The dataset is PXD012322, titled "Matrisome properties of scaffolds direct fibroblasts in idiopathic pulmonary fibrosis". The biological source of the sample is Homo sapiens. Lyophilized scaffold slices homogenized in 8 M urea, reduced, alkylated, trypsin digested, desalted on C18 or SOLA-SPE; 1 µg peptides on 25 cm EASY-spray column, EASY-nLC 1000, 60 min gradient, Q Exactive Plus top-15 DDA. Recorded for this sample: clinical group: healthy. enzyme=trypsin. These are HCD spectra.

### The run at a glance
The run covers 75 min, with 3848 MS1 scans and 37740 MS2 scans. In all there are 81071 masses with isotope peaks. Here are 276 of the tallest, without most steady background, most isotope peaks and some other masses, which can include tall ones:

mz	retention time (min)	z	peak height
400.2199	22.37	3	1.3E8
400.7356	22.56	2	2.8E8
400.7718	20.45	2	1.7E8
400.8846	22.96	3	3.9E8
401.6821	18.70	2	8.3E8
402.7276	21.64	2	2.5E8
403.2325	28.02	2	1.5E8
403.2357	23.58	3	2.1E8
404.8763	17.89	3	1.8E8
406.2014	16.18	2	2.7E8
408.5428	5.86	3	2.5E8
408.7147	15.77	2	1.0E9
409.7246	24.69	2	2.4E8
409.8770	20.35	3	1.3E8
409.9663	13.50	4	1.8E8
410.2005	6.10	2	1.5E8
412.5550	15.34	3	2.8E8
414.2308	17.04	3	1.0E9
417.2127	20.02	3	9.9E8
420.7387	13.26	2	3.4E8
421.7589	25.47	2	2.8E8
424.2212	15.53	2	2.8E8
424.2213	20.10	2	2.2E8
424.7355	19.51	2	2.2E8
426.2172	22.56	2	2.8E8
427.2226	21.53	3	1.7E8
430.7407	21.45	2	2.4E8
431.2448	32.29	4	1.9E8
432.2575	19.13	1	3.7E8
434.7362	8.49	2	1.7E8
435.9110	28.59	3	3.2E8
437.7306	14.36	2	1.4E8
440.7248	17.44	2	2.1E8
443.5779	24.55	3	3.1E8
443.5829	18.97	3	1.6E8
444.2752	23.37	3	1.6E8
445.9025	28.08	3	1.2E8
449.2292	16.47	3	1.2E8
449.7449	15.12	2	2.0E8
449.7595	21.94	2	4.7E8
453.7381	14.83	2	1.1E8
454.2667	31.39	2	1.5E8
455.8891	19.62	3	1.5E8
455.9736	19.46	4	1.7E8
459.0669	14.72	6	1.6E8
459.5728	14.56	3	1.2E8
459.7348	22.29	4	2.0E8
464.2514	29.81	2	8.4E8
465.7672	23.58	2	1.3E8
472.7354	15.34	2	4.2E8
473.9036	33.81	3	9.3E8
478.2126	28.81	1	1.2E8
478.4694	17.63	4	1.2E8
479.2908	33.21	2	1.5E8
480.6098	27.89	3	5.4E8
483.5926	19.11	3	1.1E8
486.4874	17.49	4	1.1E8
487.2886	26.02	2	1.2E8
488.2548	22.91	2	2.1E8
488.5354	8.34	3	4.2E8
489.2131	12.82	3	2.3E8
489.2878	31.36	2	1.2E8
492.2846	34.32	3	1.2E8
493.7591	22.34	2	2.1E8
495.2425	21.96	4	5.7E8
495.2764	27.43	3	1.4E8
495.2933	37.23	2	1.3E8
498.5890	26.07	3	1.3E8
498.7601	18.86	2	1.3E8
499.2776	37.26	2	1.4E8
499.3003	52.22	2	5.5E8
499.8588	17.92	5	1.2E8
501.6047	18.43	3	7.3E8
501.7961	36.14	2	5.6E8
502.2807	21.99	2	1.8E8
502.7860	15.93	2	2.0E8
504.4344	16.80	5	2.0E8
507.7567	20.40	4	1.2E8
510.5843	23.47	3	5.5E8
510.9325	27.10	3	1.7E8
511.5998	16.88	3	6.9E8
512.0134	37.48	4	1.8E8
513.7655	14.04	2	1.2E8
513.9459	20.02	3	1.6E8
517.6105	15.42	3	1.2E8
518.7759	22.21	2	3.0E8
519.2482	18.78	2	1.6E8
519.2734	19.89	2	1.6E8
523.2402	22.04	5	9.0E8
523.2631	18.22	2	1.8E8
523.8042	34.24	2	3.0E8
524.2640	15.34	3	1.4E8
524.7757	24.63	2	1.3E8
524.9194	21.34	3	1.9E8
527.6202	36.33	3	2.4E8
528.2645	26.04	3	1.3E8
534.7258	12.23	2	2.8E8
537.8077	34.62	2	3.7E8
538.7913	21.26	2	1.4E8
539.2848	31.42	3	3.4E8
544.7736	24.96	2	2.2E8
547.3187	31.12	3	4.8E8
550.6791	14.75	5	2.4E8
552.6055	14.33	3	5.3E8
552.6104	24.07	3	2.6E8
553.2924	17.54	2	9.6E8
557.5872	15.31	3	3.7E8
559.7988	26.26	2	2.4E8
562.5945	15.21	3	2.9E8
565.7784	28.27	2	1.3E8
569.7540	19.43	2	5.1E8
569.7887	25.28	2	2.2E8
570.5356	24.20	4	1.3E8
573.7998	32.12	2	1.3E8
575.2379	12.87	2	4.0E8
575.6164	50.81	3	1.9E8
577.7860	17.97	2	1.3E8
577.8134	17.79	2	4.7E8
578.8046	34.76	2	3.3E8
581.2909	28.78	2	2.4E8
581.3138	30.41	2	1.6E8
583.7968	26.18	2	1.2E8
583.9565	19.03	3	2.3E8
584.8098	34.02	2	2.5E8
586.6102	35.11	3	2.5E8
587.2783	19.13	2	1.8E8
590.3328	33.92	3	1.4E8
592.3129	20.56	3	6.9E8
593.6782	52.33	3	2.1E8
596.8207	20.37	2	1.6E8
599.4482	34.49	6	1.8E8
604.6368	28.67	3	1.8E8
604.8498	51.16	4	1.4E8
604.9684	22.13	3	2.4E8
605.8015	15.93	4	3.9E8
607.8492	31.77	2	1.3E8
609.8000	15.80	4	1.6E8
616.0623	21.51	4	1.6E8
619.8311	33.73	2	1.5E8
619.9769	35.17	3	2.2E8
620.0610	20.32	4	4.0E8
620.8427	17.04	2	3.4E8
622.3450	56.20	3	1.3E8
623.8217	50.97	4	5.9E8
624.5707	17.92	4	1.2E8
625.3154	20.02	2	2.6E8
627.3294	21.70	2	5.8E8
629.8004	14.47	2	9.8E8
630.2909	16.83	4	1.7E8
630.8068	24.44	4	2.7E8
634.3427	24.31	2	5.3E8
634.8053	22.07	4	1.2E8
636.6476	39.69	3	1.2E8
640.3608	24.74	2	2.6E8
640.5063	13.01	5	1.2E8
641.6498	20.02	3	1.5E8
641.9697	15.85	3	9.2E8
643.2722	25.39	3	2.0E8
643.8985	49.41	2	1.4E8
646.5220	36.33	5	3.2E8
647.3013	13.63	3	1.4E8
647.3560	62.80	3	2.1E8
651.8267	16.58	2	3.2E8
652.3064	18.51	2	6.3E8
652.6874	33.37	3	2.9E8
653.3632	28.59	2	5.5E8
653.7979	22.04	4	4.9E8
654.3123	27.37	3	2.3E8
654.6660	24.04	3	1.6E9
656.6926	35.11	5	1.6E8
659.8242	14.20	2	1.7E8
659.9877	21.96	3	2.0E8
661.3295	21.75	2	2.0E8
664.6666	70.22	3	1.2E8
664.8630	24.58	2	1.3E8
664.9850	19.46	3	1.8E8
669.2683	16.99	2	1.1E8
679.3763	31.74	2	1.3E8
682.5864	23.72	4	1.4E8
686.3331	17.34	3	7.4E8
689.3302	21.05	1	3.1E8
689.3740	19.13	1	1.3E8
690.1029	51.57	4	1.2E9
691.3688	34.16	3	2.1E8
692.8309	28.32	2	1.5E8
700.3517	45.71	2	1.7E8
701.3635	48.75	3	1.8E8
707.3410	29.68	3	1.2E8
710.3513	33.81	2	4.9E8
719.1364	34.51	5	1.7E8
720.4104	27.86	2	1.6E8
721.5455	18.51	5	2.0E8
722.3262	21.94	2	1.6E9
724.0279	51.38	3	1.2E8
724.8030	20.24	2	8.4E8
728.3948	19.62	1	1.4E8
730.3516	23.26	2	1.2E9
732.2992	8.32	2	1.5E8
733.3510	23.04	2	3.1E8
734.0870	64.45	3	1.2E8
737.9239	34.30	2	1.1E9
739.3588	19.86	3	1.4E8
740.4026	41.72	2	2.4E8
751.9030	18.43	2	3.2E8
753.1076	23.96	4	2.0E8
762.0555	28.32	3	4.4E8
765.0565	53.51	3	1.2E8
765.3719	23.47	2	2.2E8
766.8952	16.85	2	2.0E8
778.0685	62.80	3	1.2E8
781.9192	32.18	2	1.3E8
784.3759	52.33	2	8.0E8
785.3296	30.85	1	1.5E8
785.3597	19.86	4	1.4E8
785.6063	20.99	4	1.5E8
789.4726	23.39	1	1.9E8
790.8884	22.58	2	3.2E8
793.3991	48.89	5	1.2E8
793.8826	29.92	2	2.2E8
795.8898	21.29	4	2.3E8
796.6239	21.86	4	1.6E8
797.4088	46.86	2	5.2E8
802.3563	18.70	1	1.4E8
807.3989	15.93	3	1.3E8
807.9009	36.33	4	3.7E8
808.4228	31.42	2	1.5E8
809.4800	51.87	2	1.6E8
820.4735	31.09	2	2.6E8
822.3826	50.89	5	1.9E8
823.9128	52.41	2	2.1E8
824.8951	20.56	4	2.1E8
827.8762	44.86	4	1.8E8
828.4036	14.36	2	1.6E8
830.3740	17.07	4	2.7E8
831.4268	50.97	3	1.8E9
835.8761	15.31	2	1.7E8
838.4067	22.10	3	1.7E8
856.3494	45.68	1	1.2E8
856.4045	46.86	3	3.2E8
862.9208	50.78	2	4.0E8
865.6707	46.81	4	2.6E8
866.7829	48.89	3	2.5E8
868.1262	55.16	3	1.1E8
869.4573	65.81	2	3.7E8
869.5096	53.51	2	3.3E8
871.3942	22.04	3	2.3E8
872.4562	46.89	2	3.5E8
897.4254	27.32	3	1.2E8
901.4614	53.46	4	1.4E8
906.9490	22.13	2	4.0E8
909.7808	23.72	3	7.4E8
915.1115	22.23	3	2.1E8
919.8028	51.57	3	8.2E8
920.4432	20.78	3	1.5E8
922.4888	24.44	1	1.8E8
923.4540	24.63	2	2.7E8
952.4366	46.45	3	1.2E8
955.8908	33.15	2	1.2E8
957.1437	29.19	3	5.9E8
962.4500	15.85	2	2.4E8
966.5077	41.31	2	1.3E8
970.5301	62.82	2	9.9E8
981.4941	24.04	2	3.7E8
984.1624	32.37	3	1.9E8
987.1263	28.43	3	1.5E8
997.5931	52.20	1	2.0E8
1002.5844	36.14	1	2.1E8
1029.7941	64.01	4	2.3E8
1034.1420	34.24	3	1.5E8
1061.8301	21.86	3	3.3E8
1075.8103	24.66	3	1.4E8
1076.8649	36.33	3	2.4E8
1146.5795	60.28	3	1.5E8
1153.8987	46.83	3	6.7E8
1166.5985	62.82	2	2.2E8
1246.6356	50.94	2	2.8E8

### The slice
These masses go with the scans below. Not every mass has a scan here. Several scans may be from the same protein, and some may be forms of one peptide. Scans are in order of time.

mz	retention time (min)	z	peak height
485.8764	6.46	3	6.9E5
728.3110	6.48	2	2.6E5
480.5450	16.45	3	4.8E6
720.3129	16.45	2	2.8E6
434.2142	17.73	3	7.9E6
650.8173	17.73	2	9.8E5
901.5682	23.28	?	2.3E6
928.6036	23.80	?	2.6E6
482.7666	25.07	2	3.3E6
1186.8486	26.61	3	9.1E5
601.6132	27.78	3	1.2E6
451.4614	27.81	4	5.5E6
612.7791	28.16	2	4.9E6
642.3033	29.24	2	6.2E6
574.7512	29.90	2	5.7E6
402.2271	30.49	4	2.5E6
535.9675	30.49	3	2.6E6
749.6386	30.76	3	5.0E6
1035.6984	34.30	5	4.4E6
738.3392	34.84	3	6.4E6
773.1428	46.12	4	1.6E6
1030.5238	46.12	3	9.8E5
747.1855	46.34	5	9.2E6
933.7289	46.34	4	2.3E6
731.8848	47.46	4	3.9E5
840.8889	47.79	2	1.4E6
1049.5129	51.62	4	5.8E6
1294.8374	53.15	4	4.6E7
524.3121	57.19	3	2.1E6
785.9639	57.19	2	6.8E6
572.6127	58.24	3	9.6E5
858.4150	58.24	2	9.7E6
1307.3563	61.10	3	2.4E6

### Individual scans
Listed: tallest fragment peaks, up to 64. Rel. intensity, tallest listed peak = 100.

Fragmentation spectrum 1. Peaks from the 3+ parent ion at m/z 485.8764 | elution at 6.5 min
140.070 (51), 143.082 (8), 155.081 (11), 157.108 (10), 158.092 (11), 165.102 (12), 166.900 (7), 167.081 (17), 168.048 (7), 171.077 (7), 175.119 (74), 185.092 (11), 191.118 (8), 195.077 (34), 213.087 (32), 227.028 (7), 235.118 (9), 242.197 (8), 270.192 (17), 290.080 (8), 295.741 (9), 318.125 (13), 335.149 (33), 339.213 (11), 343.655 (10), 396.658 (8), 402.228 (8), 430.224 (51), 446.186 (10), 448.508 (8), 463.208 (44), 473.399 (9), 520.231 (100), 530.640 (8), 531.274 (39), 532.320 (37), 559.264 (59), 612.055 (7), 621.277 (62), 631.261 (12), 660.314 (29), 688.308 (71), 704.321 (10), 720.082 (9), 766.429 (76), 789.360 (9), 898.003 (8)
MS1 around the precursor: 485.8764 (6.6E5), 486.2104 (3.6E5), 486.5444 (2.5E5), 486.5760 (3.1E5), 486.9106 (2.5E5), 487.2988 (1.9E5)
Possible peptides:
1. RLC[+57.0215]EEM[+15.9949]TGQC[+57.0215]R - 0.99
Protein: Laminin subunit alpha-3 (LAMA3, Q16787)
Peak annotations:
157.108	y1-H2O
158.092	y1-NH3
175.119	y1
242.197	a2
270.192	b2
290.080	internal C[+57.0215]E
318.125	y2-NH3
335.149	y2
402.228	a3
430.224	b3
446.186	y3-NH3
463.208	y3
520.231	y4
531.274	a4
559.264	b4
621.277	y5
660.314	a5
688.308	b5

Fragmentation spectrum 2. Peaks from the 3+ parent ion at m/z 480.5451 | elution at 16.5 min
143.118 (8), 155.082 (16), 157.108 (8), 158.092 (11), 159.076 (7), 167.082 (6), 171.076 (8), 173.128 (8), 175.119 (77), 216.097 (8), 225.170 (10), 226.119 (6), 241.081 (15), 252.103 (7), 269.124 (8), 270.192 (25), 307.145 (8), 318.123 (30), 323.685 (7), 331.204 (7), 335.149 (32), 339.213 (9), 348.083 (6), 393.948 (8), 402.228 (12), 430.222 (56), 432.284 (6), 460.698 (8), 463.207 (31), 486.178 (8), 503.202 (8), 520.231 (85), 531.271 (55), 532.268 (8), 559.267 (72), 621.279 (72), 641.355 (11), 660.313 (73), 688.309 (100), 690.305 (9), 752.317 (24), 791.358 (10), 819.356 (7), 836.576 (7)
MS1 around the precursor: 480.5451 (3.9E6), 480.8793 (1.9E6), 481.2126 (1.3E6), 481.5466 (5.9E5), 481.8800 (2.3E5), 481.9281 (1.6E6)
Relative to scan 1, this peptide measures about 15.99 Da lighter. The peaks in common include that scan's b3, b4, b5, y1, y2, y3, y4 and y5.
Possible peptides:
1. RLC[+57.0215]EEMTGQC[+57.0215]R - 0.99
Protein: Laminin subunit alpha-3 (LAMA3, Q16787)
Peak annotations:
157.108	y1-H2O
158.092	y1-NH3
159.076	internal TG
175.119	y1
252.103	y4-NH3 2+
270.192	b2
318.123	y2-NH3
335.149	y2
402.228	a3
430.222	b3
460.698	b7 2+
463.207	y3
503.202	y4-NH3
520.231	y4
531.271	a4
559.267	b4
621.279	y5
660.313	a5
688.309	b5
752.317	y6
791.358	a6
819.356	b6

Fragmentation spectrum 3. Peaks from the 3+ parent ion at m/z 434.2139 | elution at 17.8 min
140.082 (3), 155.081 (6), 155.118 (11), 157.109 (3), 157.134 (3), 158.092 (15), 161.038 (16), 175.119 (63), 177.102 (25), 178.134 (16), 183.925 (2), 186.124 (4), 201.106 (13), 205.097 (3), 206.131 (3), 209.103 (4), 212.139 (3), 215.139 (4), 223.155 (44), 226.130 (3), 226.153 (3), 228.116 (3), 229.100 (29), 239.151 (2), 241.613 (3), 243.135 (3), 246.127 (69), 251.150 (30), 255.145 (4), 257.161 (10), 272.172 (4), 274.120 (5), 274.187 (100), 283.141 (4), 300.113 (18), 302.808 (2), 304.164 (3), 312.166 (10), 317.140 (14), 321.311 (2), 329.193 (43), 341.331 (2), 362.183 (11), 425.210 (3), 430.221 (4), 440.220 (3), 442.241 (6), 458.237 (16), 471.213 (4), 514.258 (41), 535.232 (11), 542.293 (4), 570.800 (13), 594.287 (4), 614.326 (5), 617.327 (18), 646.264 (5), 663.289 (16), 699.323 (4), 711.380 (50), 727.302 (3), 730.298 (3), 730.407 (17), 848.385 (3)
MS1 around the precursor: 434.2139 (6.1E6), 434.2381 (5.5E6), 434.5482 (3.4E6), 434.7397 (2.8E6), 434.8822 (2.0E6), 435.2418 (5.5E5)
Possible peptides:
1. C[+57.0215]LC[+57.0215]RPGVEGPR - 0.99
Protein: Laminin subunit alpha-3 (LAMA3, Q16787)
Peak annotations:
155.081	internal PG
157.109	y1-H2O
158.092	y1-NH3
175.119	y1
246.127	a2
255.145	y2-NH3
272.172	y2
274.120	b2
312.166	y3-NH3
317.140	internal C[+57.0215]R
329.193	y3
430.221	internal LC[+57.0215]R
440.220	y4-H2O
458.237	y4
471.213	internal C[+57.0215]RPG
514.258	y9 2+
570.800	y10 2+
614.326	y6
711.380	y7
727.302	b6-NH3

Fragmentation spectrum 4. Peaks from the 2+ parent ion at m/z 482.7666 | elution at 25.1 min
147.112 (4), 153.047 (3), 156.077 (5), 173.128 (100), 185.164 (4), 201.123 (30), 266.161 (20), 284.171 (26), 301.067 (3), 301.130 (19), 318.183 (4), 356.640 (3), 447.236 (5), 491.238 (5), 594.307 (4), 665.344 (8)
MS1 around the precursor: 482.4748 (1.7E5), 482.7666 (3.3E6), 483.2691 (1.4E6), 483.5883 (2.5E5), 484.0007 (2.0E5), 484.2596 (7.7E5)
Possible peptides:
1. SLVAFYHK - 0.99
Protein: Laminin subunit alpha-3 (LAMA3, Q16787)
Peak annotations:
147.112	y1
173.128	a2
201.123	b2
266.161	y2-H2O
284.171	y2
301.130	internal YH
318.183	internal VAF
447.236	y3
594.307	y4
665.344	y5

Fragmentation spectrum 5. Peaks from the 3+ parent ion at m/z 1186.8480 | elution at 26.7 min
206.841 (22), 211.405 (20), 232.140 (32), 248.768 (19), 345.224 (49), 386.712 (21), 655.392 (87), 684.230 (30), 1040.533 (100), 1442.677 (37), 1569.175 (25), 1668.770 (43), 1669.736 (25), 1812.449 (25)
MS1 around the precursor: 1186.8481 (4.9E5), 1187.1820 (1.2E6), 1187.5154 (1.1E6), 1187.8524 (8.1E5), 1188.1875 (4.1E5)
Possible peptides:
1. GALPC[+57.0215]EC[+57.0215]HPTGATGPHC[+57.0215]SPEGGQC[+57.0215]PC[+57.0215]QPNVIGR - 0.60
Protein: Laminin subunit alpha-3 (LAMA3, Q16787), if the peptide is right
Peak annotations:
232.140	y2
345.224	y3
655.392	y6
684.230	internal PC[+57.0215]EC[+57.0215]H
1040.533	y9
1442.677	y13
1668.770	y15

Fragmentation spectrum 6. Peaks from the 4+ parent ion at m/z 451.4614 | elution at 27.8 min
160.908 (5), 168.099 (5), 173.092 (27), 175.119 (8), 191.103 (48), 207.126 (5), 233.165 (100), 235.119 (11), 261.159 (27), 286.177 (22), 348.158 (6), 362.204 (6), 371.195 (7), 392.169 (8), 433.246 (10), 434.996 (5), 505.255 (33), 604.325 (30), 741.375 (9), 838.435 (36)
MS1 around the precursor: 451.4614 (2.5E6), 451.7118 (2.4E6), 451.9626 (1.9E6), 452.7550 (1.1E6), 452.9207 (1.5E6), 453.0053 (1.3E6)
Possible peptides:
1. AGSFHASFC[+57.0215]PHVLGC[+57.0215]R - 0.90
Protein: Laminin subunit alpha-3 (LAMA3, Q16787)
Peak annotations:
175.119	y1
371.195	y6 2+
392.169	y3
505.255	y4
604.325	y5
741.375	y6
838.435	y7

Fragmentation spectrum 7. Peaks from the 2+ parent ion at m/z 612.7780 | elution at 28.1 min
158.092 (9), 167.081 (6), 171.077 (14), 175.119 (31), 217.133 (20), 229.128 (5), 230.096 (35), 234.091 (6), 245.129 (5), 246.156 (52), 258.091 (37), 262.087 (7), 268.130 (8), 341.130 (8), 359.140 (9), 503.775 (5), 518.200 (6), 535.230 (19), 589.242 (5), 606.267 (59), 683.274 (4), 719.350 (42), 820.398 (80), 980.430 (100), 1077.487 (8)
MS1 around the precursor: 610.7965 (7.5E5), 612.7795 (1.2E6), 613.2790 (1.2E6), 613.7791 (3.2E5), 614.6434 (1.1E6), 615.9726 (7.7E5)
Possible peptides:
1. FPC[+57.0215]TLAC[+57.0215]EAR - 0.99
Protein: Laminin subunit alpha-3 (LAMA3, Q16787)
Peak annotations:
158.092	y1-NH3
175.119	y1
217.133	a2
229.128	y2-NH3
230.096	internal PC[+57.0215]-CO
234.091	internal C[+57.0215]T-CO
245.129	b2
246.156	y2
258.091	internal PC[+57.0215]
262.087	internal C[+57.0215]T
341.130	internal PC[+57.0215]T-H2O
359.140	internal PC[+57.0215]T
518.200	y4-NH3
535.230	y4
589.242	y5-NH3
606.267	y5
719.350	y6
820.398	y7
980.430	y8
1077.487	y9

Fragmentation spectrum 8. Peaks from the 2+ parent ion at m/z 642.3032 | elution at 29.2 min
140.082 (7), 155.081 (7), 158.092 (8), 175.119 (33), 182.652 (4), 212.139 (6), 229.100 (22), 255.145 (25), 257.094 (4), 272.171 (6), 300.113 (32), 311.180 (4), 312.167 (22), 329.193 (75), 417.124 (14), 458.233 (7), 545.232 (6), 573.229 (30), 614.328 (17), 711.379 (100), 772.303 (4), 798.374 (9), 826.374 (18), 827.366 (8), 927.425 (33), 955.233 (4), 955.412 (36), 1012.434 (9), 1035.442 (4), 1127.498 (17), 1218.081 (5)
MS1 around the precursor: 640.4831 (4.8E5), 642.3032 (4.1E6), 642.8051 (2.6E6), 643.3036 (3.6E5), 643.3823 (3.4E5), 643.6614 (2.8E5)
Against scan 3, this peptide measures about 17.03 Da lighter. The peaks in common include that scan's y1, y2, y3, y4, y6 and y7. Shifted by that mass: that scan's b2 to 257.094.
Possible peptides:
1. C[+39.9949]LC[+57.0215]RPGVEGPR - 0.75
Protein: Laminin subunit alpha-3 (LAMA3, Q16787), if the peptide is right
Peak annotations:
155.081	internal PG
158.092	y1-NH3
175.119	y1
229.100	a2
255.145	y2-NH3
257.094	b2
272.171	y2
312.167	y3-NH3
329.193	y3
417.124	b3
458.233	y4
545.232	a4
573.229	b4
614.328	y6
711.379	y7
798.374	a7
826.374	b7
955.412	b8
1012.434	b9

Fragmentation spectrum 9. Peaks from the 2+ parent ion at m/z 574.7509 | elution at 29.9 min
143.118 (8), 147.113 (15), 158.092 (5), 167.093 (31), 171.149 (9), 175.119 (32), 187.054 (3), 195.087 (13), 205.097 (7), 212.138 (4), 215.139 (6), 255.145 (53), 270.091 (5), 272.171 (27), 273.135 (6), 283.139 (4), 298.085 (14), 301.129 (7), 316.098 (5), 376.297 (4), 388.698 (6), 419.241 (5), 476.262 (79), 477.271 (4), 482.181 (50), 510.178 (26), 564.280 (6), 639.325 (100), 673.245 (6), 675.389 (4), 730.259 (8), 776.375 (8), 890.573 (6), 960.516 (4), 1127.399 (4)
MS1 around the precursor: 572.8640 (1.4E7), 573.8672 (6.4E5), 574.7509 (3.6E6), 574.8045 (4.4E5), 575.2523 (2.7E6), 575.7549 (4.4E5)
Possible peptides:
1. C[+39.9949]ATGHYGFPR - 0.70
Protein: Laminin subunit alpha-3 (LAMA3, Q16787), if the peptide is right
Peak annotations:
158.092	y1-NH3
167.093	internal GH-CO
175.119	y1
187.054	a2
195.087	internal GH
205.097	internal GF
255.145	y2-NH3
272.171	y2
273.135	internal HY-CO
298.085	b3-H2O
301.129	internal HY
316.098	b3
388.698	y6 2+
419.241	y3
476.262	y4
482.181	a5
510.178	b5
639.325	y5
673.245	b6
730.259	b7
776.375	y6

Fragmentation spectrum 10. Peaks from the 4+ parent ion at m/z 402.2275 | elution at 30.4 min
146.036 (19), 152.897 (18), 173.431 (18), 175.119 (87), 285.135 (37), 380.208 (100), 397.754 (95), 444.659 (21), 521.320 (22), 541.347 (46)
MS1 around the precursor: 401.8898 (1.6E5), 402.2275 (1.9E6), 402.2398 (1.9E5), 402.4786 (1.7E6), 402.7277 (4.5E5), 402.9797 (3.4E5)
Possible peptides:
1. HFLLDGEPRPVAVR - 0.90
Protein: Laminin subunit alpha-3 (LAMA3, Q16787)
Peak annotations:
175.119	y1
285.135	b2
380.208	b3-H2O
397.754	y7 2+
521.320	internal PRPVA
541.347	y5

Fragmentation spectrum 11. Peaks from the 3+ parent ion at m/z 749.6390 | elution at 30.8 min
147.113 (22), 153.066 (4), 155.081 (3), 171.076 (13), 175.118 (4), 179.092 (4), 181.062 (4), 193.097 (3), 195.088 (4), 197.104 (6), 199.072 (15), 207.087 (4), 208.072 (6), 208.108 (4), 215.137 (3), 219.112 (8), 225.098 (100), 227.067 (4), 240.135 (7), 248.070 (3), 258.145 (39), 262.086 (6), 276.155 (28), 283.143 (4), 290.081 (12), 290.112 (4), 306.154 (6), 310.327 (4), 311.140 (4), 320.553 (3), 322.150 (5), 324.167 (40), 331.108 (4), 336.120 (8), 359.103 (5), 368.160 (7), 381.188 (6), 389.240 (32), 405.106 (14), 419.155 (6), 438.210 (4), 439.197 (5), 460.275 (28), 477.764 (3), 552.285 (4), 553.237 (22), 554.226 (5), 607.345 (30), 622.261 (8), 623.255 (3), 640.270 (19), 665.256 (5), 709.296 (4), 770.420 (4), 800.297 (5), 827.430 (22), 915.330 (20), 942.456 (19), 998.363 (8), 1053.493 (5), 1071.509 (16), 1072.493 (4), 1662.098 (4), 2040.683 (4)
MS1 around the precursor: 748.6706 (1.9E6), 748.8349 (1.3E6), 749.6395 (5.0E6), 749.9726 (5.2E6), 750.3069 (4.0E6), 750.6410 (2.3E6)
Possible peptides:
1. SHVGGDSC[+57.0215]DTC[+57.0215]EDGYFALEK - 0.99
Protein: Laminin subunit alpha-3 (LAMA3, Q16787)
Peak annotations:
147.113	y1
197.104	a2
207.087	b2-H2O
219.112	internal FA
225.098	b2
248.070	internal SC[+57.0215]
258.145	y2-H2O
262.086	internal TC[+57.0215]
276.155	y2
283.143	internal YF-CO
290.081	internal C[+57.0215]E
306.154	b3-H2O
311.140	internal YF
324.167	b3
336.120	internal DGY
368.160	internal GYF
381.188	b4
389.240	y3
405.106	internal C[+57.0215]ED
438.210	b5
439.197	internal GYFA
460.275	y4
553.237	b6
607.345	y5
622.261	b7-H2O
640.270	b7
800.297	b8
827.430	y7
915.330	b9
942.456	y8
998.363	b10-H2O
1053.493	y9-H2O
1071.509	y9

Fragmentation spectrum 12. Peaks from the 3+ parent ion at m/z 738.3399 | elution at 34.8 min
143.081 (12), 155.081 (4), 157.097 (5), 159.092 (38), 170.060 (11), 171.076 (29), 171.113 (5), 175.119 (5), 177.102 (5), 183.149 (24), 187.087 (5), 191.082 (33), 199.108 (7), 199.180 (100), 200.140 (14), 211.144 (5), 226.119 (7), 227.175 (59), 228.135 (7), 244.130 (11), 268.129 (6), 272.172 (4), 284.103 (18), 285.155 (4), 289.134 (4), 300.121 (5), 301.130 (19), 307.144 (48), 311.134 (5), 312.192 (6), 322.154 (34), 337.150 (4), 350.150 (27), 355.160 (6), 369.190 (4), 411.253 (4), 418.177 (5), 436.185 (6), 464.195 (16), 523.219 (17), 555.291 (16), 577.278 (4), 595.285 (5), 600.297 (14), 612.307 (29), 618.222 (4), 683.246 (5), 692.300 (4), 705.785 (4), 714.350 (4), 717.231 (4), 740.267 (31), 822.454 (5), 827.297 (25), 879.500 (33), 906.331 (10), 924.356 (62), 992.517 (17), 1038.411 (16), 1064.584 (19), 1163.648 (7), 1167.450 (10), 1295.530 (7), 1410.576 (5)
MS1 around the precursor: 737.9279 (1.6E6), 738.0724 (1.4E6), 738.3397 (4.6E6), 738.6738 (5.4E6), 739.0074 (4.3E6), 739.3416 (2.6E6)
Possible peptides:
1. LLYWNLDKENPSGC[+57.0215]SEC[+57.0215]K - 0.99
Protein: Laminin subunit alpha-3 (LAMA3, Q16787)
Peak annotations:
159.092	immonium W
199.180	a2
200.140	internal NL-CO
227.175	b2
228.135	internal NL
244.130	internal DK
289.134	y2-H2O
301.130	internal WN
307.144	y2
322.154	internal YW-CO
350.150	internal YW
418.177	y3-H2O
436.185	y3
464.195	internal YWN
523.219	y4
577.278	internal LYWN
618.222	internal PSGC[+57.0215]SE
683.246	y5
705.785	y12 2+
740.267	y6
827.297	y7
906.331	y8-H2O
924.356	y8
1038.411	y9
1167.450	y10
1295.530	y11
1410.576	y12
Probable second peptide in the scan: TPIVGQPSIPGGPVR (2+), giving y1 175.119, b2 199.108, b3 312.192, y9 879.500, y11 1064.584, y12 1163.648

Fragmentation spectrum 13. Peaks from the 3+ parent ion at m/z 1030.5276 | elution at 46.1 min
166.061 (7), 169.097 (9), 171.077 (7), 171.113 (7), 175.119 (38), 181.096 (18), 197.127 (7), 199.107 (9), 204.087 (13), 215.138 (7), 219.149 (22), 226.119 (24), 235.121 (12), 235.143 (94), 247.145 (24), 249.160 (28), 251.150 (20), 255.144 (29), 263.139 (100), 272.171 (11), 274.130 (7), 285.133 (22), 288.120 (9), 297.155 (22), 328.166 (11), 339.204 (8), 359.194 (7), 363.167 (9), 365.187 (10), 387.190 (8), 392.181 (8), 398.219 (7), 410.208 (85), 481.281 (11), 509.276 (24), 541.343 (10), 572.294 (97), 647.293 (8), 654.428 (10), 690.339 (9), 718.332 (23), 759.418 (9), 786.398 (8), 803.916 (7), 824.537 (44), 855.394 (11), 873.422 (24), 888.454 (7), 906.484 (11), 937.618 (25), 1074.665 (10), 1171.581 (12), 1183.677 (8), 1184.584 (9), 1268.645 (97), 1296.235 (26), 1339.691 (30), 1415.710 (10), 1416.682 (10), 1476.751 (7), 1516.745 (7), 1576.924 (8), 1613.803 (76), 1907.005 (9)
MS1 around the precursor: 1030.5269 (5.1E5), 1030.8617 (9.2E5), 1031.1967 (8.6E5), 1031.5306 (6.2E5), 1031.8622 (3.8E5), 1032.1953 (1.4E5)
Possible peptides:
1. YVFVIHFYQAAHPTFPAQVSVDGGWPR - 0.90
Protein: Laminin subunit alpha-3 (LAMA3, Q16787)
Peak annotations:
169.097	internal PA
171.113	internal PT-CO
175.119	y1
181.096	internal PT-H2O
199.107	internal PT
219.149	internal VF-CO
235.121	internal HP
235.143	a2
247.145	internal VF
251.150	internal IH
255.144	y2-NH3
263.139	b2
272.171	y2
285.133	internal HF
297.155	internal PAQ
363.167	internal YQA
398.219	internal IHF
410.208	b3
481.281	a4
509.276	b4
572.294	y5
759.418	b6
786.398	y7
873.422	y8
906.484	b7
1171.581	y11
1268.645	b10
1339.691	b11
1415.710	y13
1476.751	b12
1516.745	y14
1613.803	y15

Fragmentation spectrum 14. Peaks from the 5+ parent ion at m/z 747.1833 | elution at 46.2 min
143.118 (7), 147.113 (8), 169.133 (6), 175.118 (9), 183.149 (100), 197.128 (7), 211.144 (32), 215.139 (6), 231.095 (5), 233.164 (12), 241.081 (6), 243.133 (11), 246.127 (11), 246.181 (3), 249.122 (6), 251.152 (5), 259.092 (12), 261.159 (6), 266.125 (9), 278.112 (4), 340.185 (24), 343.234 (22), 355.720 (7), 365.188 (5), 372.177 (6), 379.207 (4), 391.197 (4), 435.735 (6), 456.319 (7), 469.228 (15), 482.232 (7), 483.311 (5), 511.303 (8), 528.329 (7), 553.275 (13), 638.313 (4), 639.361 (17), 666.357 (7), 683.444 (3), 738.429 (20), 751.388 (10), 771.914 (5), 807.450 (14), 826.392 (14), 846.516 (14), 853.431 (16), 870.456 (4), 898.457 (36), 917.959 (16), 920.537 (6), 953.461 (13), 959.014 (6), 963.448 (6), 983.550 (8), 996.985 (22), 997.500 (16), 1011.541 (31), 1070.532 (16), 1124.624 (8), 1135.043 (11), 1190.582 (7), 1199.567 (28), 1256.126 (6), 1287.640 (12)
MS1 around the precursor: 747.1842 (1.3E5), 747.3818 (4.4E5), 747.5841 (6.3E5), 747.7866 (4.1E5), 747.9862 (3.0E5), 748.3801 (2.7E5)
Possible peptides:
1. FLLHQVC[+57.0215]IIPIEEFSAEYVRPQVHC[+57.0215]IASYGR - 0.99
Protein: Laminin subunit alpha-3 (LAMA3, Q16787)
Peak annotations:
175.118	y1
183.149	internal IP-CO
211.144	internal IP
215.139	internal IE-CO
233.164	a2
241.081	internal EE-H2O
243.133	internal IE
251.152	internal LH
259.092	internal EE
261.159	b2
266.125	internal HQ
340.185	internal PIE
372.177	internal IEE
379.207	internal LHQ
469.228	internal PIEE
482.232	y4
483.311	a4
511.303	b4
553.275	y5
639.361	b5
666.357	y6
738.429	b6
771.914	y13 2+
826.392	y7
853.431	y14 2+
870.456	b14 2+
898.457	b7
917.959	y15 2+
953.461	y16 2+
963.448	y8
983.550	a8
996.985	y17 2+
1011.541	b8
1070.532	y18 2+
1124.624	b9
1135.043	y19 2+
1190.582	y10
1199.567	y20 2+
1256.126	y21 2+
1287.640	y11

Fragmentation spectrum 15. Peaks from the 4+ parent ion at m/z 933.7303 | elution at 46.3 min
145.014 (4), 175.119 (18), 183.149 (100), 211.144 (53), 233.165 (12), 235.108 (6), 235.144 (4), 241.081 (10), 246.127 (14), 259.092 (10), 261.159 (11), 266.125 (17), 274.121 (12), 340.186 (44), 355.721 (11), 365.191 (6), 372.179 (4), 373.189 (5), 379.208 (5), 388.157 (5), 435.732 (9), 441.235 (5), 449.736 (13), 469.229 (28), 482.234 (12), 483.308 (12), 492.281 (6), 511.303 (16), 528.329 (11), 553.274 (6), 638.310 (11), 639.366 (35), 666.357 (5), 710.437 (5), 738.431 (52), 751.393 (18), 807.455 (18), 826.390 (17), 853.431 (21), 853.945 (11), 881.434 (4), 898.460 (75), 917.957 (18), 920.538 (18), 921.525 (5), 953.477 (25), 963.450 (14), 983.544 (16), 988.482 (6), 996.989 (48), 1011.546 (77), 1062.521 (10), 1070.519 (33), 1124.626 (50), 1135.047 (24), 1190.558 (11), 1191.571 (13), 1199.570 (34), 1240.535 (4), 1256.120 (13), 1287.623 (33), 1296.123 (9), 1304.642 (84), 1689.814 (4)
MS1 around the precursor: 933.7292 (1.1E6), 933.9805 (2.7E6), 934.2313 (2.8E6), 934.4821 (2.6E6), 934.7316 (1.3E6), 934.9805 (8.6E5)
The same neutral mass as scan 14, in a different charge state and at about the same time. The peaks in common include scan 14's y14 2+, y15 2+, y16 2+, y17 2+, y18 2+, y19 2+, y20 2+ and y21 2+.
Possible peptides:
1. FLLHQVC[+57.0215]IIPIEEFSAEYVRPQVHC[+57.0215]IASYGR - 0.99
Protein: Laminin subunit alpha-3 (LAMA3, Q16787)
Peak annotations:
175.119	y1
183.149	internal IP-CO
211.144	internal IP
233.165	a2
235.108	internal FS
241.081	internal EE-H2O
246.127	internal C[+57.0215]I-CO
259.092	internal EE
261.159	b2
266.125	internal HQ
274.121	internal C[+57.0215]I
340.186	internal PIE
365.191	internal HQV
372.179	internal IEE
373.189	internal VC[+57.0215]I
379.208	internal LHQ
449.736	b7 2+
469.229	internal PIEE
482.234	y4
483.308	a4
511.303	b4
553.274	y5
639.366	b5
666.357	y6
710.437	a6
738.431	b6
826.390	y7
853.431	y14 2+
881.434	b7-NH3
898.460	b7
917.957	y15 2+
953.477	y16 2+
963.450	y8
988.482	y17-NH3 2+
996.989	y17 2+
1011.546	b8
1062.521	y9
1070.519	y18 2+
1124.626	b9
1135.047	y19 2+
1190.558	y10
1191.571	y10 13C
1199.570	y20 2+
1256.120	y21 2+
1287.623	y11
1296.123	y22-NH3 2+
1304.642	y22 2+

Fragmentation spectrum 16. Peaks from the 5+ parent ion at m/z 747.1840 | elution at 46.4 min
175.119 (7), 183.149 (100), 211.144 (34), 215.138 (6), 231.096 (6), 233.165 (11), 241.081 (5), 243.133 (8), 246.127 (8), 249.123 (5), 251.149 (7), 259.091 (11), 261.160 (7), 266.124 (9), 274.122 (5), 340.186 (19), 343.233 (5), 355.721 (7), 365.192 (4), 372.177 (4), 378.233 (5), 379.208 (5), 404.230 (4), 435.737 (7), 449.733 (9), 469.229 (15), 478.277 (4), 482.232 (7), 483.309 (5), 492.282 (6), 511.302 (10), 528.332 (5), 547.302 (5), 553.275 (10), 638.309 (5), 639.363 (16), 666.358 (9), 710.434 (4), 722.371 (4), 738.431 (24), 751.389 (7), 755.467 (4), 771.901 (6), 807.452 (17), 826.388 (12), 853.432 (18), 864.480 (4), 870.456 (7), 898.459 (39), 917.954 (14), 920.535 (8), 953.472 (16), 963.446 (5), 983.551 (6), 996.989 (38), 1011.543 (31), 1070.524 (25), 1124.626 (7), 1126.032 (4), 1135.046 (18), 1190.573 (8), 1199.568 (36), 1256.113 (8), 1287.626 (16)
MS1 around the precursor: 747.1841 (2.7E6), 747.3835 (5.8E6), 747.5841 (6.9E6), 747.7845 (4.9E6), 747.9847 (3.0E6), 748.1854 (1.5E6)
The same precursor as scan 14 and at about the same time. Shared peaks include that scan's y14 2+, y15 2+, y16 2+, y17 2+, y18 2+, y19 2+, y20 2+ and y21 2+.
Possible peptides:
1. FLLHQVC[+57.0215]IIPIEEFSAEYVRPQVHC[+57.0215]IASYGR - 0.99
Protein: Laminin subunit alpha-3 (LAMA3, Q16787)
Peak annotations:
175.119	y1
183.149	internal IP-CO
211.144	internal IP
215.138	internal IE-CO
231.096	internal EE-CO
233.165	a2
241.081	internal EE-H2O
243.133	internal IE
246.127	internal C[+57.0215]I-CO
251.149	internal LH
259.091	internal EE
261.160	b2
266.124	internal HQ
274.122	internal C[+57.0215]I
340.186	internal PIE
365.192	internal HQV
372.177	internal IEE
379.208	internal LHQ
449.733	b7 2+
469.229	internal PIEE
478.277	internal LHQV
482.232	y4
483.309	a4
511.302	b4
553.275	y5
639.363	b5
666.358	y6
710.434	a6
722.371	y12 2+
738.431	b6
771.901	y13 2+
826.388	y7
853.432	y14 2+
870.456	b14 2+
898.459	b7
917.954	y15 2+
953.472	y16 2+
963.446	y8
983.551	a8
996.989	y17 2+
1011.543	b8
1070.524	y18 2+
1124.626	b9
1126.032	y19-H2O 2+
1135.046	y19 2+
1190.573	y10
1199.568	y20 2+
1256.113	y21 2+
1287.626	y11

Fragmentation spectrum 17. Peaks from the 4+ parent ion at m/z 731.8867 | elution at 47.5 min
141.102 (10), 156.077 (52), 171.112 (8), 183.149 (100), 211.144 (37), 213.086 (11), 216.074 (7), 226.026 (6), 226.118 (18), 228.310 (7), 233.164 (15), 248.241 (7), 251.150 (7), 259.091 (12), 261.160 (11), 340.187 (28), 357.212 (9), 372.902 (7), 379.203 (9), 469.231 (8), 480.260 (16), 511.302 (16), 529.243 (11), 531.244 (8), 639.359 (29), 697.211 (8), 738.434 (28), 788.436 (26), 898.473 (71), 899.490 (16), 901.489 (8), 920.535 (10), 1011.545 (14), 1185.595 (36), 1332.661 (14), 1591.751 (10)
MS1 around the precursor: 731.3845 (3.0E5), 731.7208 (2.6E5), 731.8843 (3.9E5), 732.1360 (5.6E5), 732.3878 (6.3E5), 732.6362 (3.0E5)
Against scan 14, this peptide measures about 807.36 Da lighter. Shared peaks include scan 14's b2, b4, b5, b6, b7 and b8.
Possible peptides:
1. FLLHQVC[+57.0215]IIPIEEFSAEYVRPQVH - 0.90
Protein: Laminin subunit alpha-3 (LAMA3, Q16787)
Peak annotations:
156.077	y1
183.149	internal IP-CO
211.144	internal IP
226.118	internal PQ
233.164	a2
251.150	internal LH
259.091	internal EE
261.160	b2
340.187	internal PIE
469.231	internal PIEE
480.260	y4
511.302	b4
639.359	b5
738.434	b6
898.473	b7
1011.545	b8
1185.595	y10
1332.661	y11

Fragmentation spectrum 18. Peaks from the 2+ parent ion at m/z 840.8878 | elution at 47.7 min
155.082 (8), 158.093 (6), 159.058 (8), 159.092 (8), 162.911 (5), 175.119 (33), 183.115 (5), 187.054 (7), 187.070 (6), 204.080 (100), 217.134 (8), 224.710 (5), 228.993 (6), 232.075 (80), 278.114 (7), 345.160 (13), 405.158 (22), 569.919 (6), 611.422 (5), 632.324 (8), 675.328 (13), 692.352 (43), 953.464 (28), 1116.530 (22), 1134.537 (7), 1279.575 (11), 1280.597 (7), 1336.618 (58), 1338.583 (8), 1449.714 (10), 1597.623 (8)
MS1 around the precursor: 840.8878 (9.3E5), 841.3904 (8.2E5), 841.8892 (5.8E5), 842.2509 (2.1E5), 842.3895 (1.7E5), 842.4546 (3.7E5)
Possible peptides:
1. C[+57.0215]AIGYYNFPFC[+57.0215]LR - 0.99
Protein: Laminin subunit alpha-3 (LAMA3, Q16787)
Peak annotations:
158.093	y1-NH3
175.119	y1
204.080	a2
232.075	b2
278.114	internal YN
345.160	b3
405.158	internal PFC[+57.0215]
675.328	y5-NH3
692.352	y5
953.464	y7
1116.530	y8
1279.575	y9
1336.618	y10
1449.714	y11

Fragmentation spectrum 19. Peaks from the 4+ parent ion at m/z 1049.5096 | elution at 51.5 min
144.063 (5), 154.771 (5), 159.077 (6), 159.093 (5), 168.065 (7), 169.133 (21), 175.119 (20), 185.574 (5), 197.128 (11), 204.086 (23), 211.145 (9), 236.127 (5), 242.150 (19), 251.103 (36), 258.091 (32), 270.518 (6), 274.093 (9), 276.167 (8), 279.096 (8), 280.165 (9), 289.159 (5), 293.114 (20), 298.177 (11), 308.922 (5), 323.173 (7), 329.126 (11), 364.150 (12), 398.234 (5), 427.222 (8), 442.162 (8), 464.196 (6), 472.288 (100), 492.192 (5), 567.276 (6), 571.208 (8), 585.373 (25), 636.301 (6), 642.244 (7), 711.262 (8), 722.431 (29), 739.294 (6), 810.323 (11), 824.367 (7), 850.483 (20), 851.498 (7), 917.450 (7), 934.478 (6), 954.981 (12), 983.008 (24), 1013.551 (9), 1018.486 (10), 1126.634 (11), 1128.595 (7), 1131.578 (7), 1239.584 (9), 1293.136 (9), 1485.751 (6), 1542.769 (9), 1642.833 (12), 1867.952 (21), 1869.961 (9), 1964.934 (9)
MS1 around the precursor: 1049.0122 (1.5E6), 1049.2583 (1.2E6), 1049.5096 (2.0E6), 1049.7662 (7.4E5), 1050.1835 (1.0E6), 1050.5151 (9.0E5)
Possible peptides:
1. DYYEASVLQLPVTEPC[+57.0215]AYAGPPQENC[+57.0215]LLYQHLPVTR isolated at M+3 - 0.65
2. DYYEASVLQ[+0.9840]LPVTEPC[+57.0215]AYAGPPQENC[+57.0215]LLYQHLPVTR isolated at M+2 - 0.25
Protein: Laminin subunit alpha-3 (LAMA3, Q16787)
Peak annotations under the best match:
159.077	internal AS
169.133	internal PV-CO
175.119	y1
197.128	internal PV
211.145	internal LP
242.150	internal LQ
251.103	a2
258.091	internal PC[+57.0215]
276.167	y2
279.096	b2
280.165	internal PVT-H2O
293.114	internal YE
298.177	internal PVT
323.173	internal PPQ
329.126	internal PC[+57.0215]A
364.150	internal YEA
427.222	internal PVTE
442.162	b3
472.288	y4
492.192	internal PC[+57.0215]AY
571.208	b4
585.373	y5
642.244	b5
711.262	b6-H2O
722.431	y6
810.323	b7-H2O
850.483	y7
934.478	y15 2+
983.008	y16 2+
1013.551	y8
1126.634	y9
1642.833	y13
1867.952	y15

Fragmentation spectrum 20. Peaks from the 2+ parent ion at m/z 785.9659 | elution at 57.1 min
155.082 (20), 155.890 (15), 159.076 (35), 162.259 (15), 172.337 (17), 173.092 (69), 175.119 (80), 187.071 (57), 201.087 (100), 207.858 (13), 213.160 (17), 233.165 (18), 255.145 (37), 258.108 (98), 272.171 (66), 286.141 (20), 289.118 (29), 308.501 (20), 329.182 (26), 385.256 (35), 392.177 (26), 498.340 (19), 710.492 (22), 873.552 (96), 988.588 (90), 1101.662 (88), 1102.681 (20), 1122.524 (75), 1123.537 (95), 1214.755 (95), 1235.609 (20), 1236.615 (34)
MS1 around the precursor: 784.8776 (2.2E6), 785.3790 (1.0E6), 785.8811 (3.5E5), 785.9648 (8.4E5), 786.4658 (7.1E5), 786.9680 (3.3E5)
Possible peptides:
1. AEGVLLDYLVLLPR - 0.99
Protein: Laminin subunit alpha-3 (LAMA3, Q16787)
Peak annotations:
159.076	internal EG-CO
173.092	a2
175.119	y1
187.071	internal EG
201.087	b2
213.160	internal VL
255.145	y2-NH3
258.108	b3
272.171	y2
286.141	internal EGV
385.256	y3
498.340	y4
710.492	y6
873.552	y7
988.588	y8
1101.662	y9
1214.755	y10

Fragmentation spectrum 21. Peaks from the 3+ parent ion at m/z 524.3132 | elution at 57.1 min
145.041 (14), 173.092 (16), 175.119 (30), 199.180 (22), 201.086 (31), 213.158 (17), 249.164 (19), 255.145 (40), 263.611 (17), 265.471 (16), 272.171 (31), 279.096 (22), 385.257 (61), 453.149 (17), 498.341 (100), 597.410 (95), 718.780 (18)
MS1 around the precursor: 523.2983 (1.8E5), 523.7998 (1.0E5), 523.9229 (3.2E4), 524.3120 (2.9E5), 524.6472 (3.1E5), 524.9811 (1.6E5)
The same neutral mass as scan 20, in a different charge state and at about the same time. Shared peaks include scan 20's b2, y1, y2, y3 and y4.
Possible peptides:
1. AEGVLLDYLVLLPR - 0.90
Protein: Laminin subunit alpha-3 (LAMA3, Q16787)
Peak annotations:
173.092	a2
175.119	y1
201.086	b2
213.158	internal VL
255.145	y2-NH3
272.171	y2
279.096	internal DY
385.257	y3
498.341	y4
597.410	y5

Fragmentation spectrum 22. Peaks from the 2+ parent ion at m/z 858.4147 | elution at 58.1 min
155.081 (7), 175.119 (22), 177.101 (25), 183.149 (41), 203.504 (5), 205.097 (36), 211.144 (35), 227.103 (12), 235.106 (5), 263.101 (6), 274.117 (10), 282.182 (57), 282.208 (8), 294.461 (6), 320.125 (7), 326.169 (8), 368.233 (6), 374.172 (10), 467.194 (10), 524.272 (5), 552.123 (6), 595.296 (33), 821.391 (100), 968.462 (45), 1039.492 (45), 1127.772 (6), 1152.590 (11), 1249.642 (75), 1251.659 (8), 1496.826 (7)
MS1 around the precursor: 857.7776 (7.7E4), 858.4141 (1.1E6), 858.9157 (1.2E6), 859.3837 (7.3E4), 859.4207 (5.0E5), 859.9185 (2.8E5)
Possible peptides:
1. FGFDPLAFPEFSWR - 0.99
Protein: Laminin subunit alpha-3 (LAMA3, Q16787)
Peak annotations:
175.119	y1
177.101	a2
183.149	internal PL-CO
205.097	b2
211.144	internal PL
227.103	internal PE
235.106	internal FS
263.101	internal FD
274.117	internal SW
282.182	internal PLA
320.125	internal GFD
326.169	internal DPL
374.172	internal FPE
467.194	b4
595.296	y4
821.391	y6
968.462	y7
1039.492	y8
1152.590	y9
1249.642	y10

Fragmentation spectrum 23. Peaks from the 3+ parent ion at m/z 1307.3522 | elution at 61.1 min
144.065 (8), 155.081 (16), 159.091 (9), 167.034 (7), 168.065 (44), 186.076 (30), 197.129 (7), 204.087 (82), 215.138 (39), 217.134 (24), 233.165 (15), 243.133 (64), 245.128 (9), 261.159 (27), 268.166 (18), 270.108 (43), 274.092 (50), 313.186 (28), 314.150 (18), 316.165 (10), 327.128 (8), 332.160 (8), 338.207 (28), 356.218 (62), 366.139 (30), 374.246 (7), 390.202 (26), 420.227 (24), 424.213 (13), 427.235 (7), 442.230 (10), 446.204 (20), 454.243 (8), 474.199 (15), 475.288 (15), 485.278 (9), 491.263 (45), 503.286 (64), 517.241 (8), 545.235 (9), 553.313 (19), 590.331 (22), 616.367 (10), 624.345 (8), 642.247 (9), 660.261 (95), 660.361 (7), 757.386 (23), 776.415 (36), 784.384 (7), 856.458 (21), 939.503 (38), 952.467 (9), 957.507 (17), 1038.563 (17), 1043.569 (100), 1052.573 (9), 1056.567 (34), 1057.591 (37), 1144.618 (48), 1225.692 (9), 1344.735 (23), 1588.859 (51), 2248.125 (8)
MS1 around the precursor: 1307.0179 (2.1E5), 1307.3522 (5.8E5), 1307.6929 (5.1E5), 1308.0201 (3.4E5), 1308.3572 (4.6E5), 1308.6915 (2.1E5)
Possible peptides:
1. EIIFLPSKEPAFVTVPGN[+0.9840]GFADPFSITPGIWVAC[+57.0215]IK isolated at M+1 - 0.85
Protein: Laminin subunit alpha-3 (LAMA3, Q16787)
Peak annotations:
155.081	internal PG
159.091	immonium W
197.129	internal VP
215.138	a2
217.134	internal PF-CO
233.165	internal IF-CO
243.133	b2
245.128	internal PF
261.159	internal IF
268.166	internal PGI
270.108	internal PGN[+0.9840]
313.186	internal PSK
314.150	internal PFS-H2O
316.165	internal PAF
327.128	internal PGN[+0.9840]G
332.160	internal PFS
338.207	b3-H2O
356.218	b3
374.246	internal IIF
420.227	y3
442.230	internal PSKE
454.243	internal PGIW
474.199	internal PGN[+0.9840]GF
475.288	a4
485.278	b4-H2O
491.263	y4
503.286	b4
545.235	internal PGN[+0.9840]GFA
553.313	internal PGIWV
590.331	y5
616.367	b5
776.415	y6
1043.569	y9
1057.591	b9
1144.618	y10
1225.692	b11
1344.735	y12
1588.859	y14
2248.125	y21

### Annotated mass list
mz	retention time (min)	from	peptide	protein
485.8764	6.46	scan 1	RLC[+57.0215]EEM[+15.9949]TGQC[+57.0215]R	LAMA3
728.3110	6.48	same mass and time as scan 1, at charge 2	RLC[+57.0215]EEM[+15.9949]TGQC[+57.0215]R	LAMA3
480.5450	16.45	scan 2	RLC[+57.0215]EEMTGQC[+57.0215]R	LAMA3
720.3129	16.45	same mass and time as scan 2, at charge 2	RLC[+57.0215]EEMTGQC[+57.0215]R	LAMA3
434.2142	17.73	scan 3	C[+57.0215]LC[+57.0215]RPGVEGPR	LAMA3
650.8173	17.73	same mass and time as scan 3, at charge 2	C[+57.0215]LC[+57.0215]RPGVEGPR	LAMA3
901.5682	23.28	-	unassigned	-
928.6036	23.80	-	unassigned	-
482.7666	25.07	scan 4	SLVAFYHK	LAMA3
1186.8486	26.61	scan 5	GALPC[+57.0215]EC[+57.0215]HPTGATGPHC[+57.0215]SPEGGQC[+57.0215]PC[+57.0215]QPNVIGR (uncertain)	LAMA3, if the peptide is right
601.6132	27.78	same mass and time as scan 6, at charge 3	AGSFHASFC[+57.0215]PHVLGC[+57.0215]R	LAMA3
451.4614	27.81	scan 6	AGSFHASFC[+57.0215]PHVLGC[+57.0215]R	LAMA3
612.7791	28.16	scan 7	FPC[+57.0215]TLAC[+57.0215]EAR	LAMA3
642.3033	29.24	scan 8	C[+39.9949]LC[+57.0215]RPGVEGPR (uncertain)	LAMA3, if the peptide is right
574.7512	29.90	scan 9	C[+39.9949]ATGHYGFPR (uncertain)	LAMA3, if the peptide is right
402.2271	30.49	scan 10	HFLLDGEPRPVAVR	LAMA3
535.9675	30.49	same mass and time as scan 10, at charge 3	HFLLDGEPRPVAVR	LAMA3
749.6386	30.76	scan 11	SHVGGDSC[+57.0215]DTC[+57.0215]EDGYFALEK	LAMA3
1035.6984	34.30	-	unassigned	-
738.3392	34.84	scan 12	LLYWNLDKENPSGC[+57.0215]SEC[+57.0215]K	LAMA3
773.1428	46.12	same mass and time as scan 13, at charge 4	YVFVIHFYQAAHPTFPAQVSVDGGWPR	LAMA3
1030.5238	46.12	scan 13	YVFVIHFYQAAHPTFPAQVSVDGGWPR	LAMA3
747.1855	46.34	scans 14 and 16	FLLHQVC[+57.0215]IIPIEEFSAEYVRPQVHC[+57.0215]IASYGR	LAMA3
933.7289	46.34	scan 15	FLLHQVC[+57.0215]IIPIEEFSAEYVRPQVHC[+57.0215]IASYGR	LAMA3
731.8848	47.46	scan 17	FLLHQVC[+57.0215]IIPIEEFSAEYVRPQVH	LAMA3
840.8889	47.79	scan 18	C[+57.0215]AIGYYNFPFC[+57.0215]LR	LAMA3
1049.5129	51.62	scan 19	DYYEASVLQLPVTEPC[+57.0215]AYAGPPQENC[+57.0215]LLYQHLPVTR isolated at M+3 (uncertain)	LAMA3
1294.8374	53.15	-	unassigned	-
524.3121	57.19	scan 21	AEGVLLDYLVLLPR	LAMA3
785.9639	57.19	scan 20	AEGVLLDYLVLLPR	LAMA3
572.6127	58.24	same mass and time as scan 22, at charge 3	FGFDPLAFPEFSWR	LAMA3
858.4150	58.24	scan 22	FGFDPLAFPEFSWR	LAMA3
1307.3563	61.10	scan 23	EIIFLPSKEPAFVTVPGN[+0.9840]GFADPFSITPGIWVAC[+57.0215]IK isolated at M+1	LAMA3

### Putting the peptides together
- Scans 1, 2, 3, 4, 6, 7, 10, 11, 12, 13, 14, 15, 16, 17, 18, 19, 20, 21, 22 and 23: 16 peptides of Laminin subunit alpha-3 (LAMA3, Q16787). These scans cover residues 457-469, 509-519, 615-632, 656-675, 746-759, 816-925, 1029-1059, 1127-1169, 1254-1261 and 1317-1327 of its 3333 residues. Scans 5, 8 and 9 may belong here too.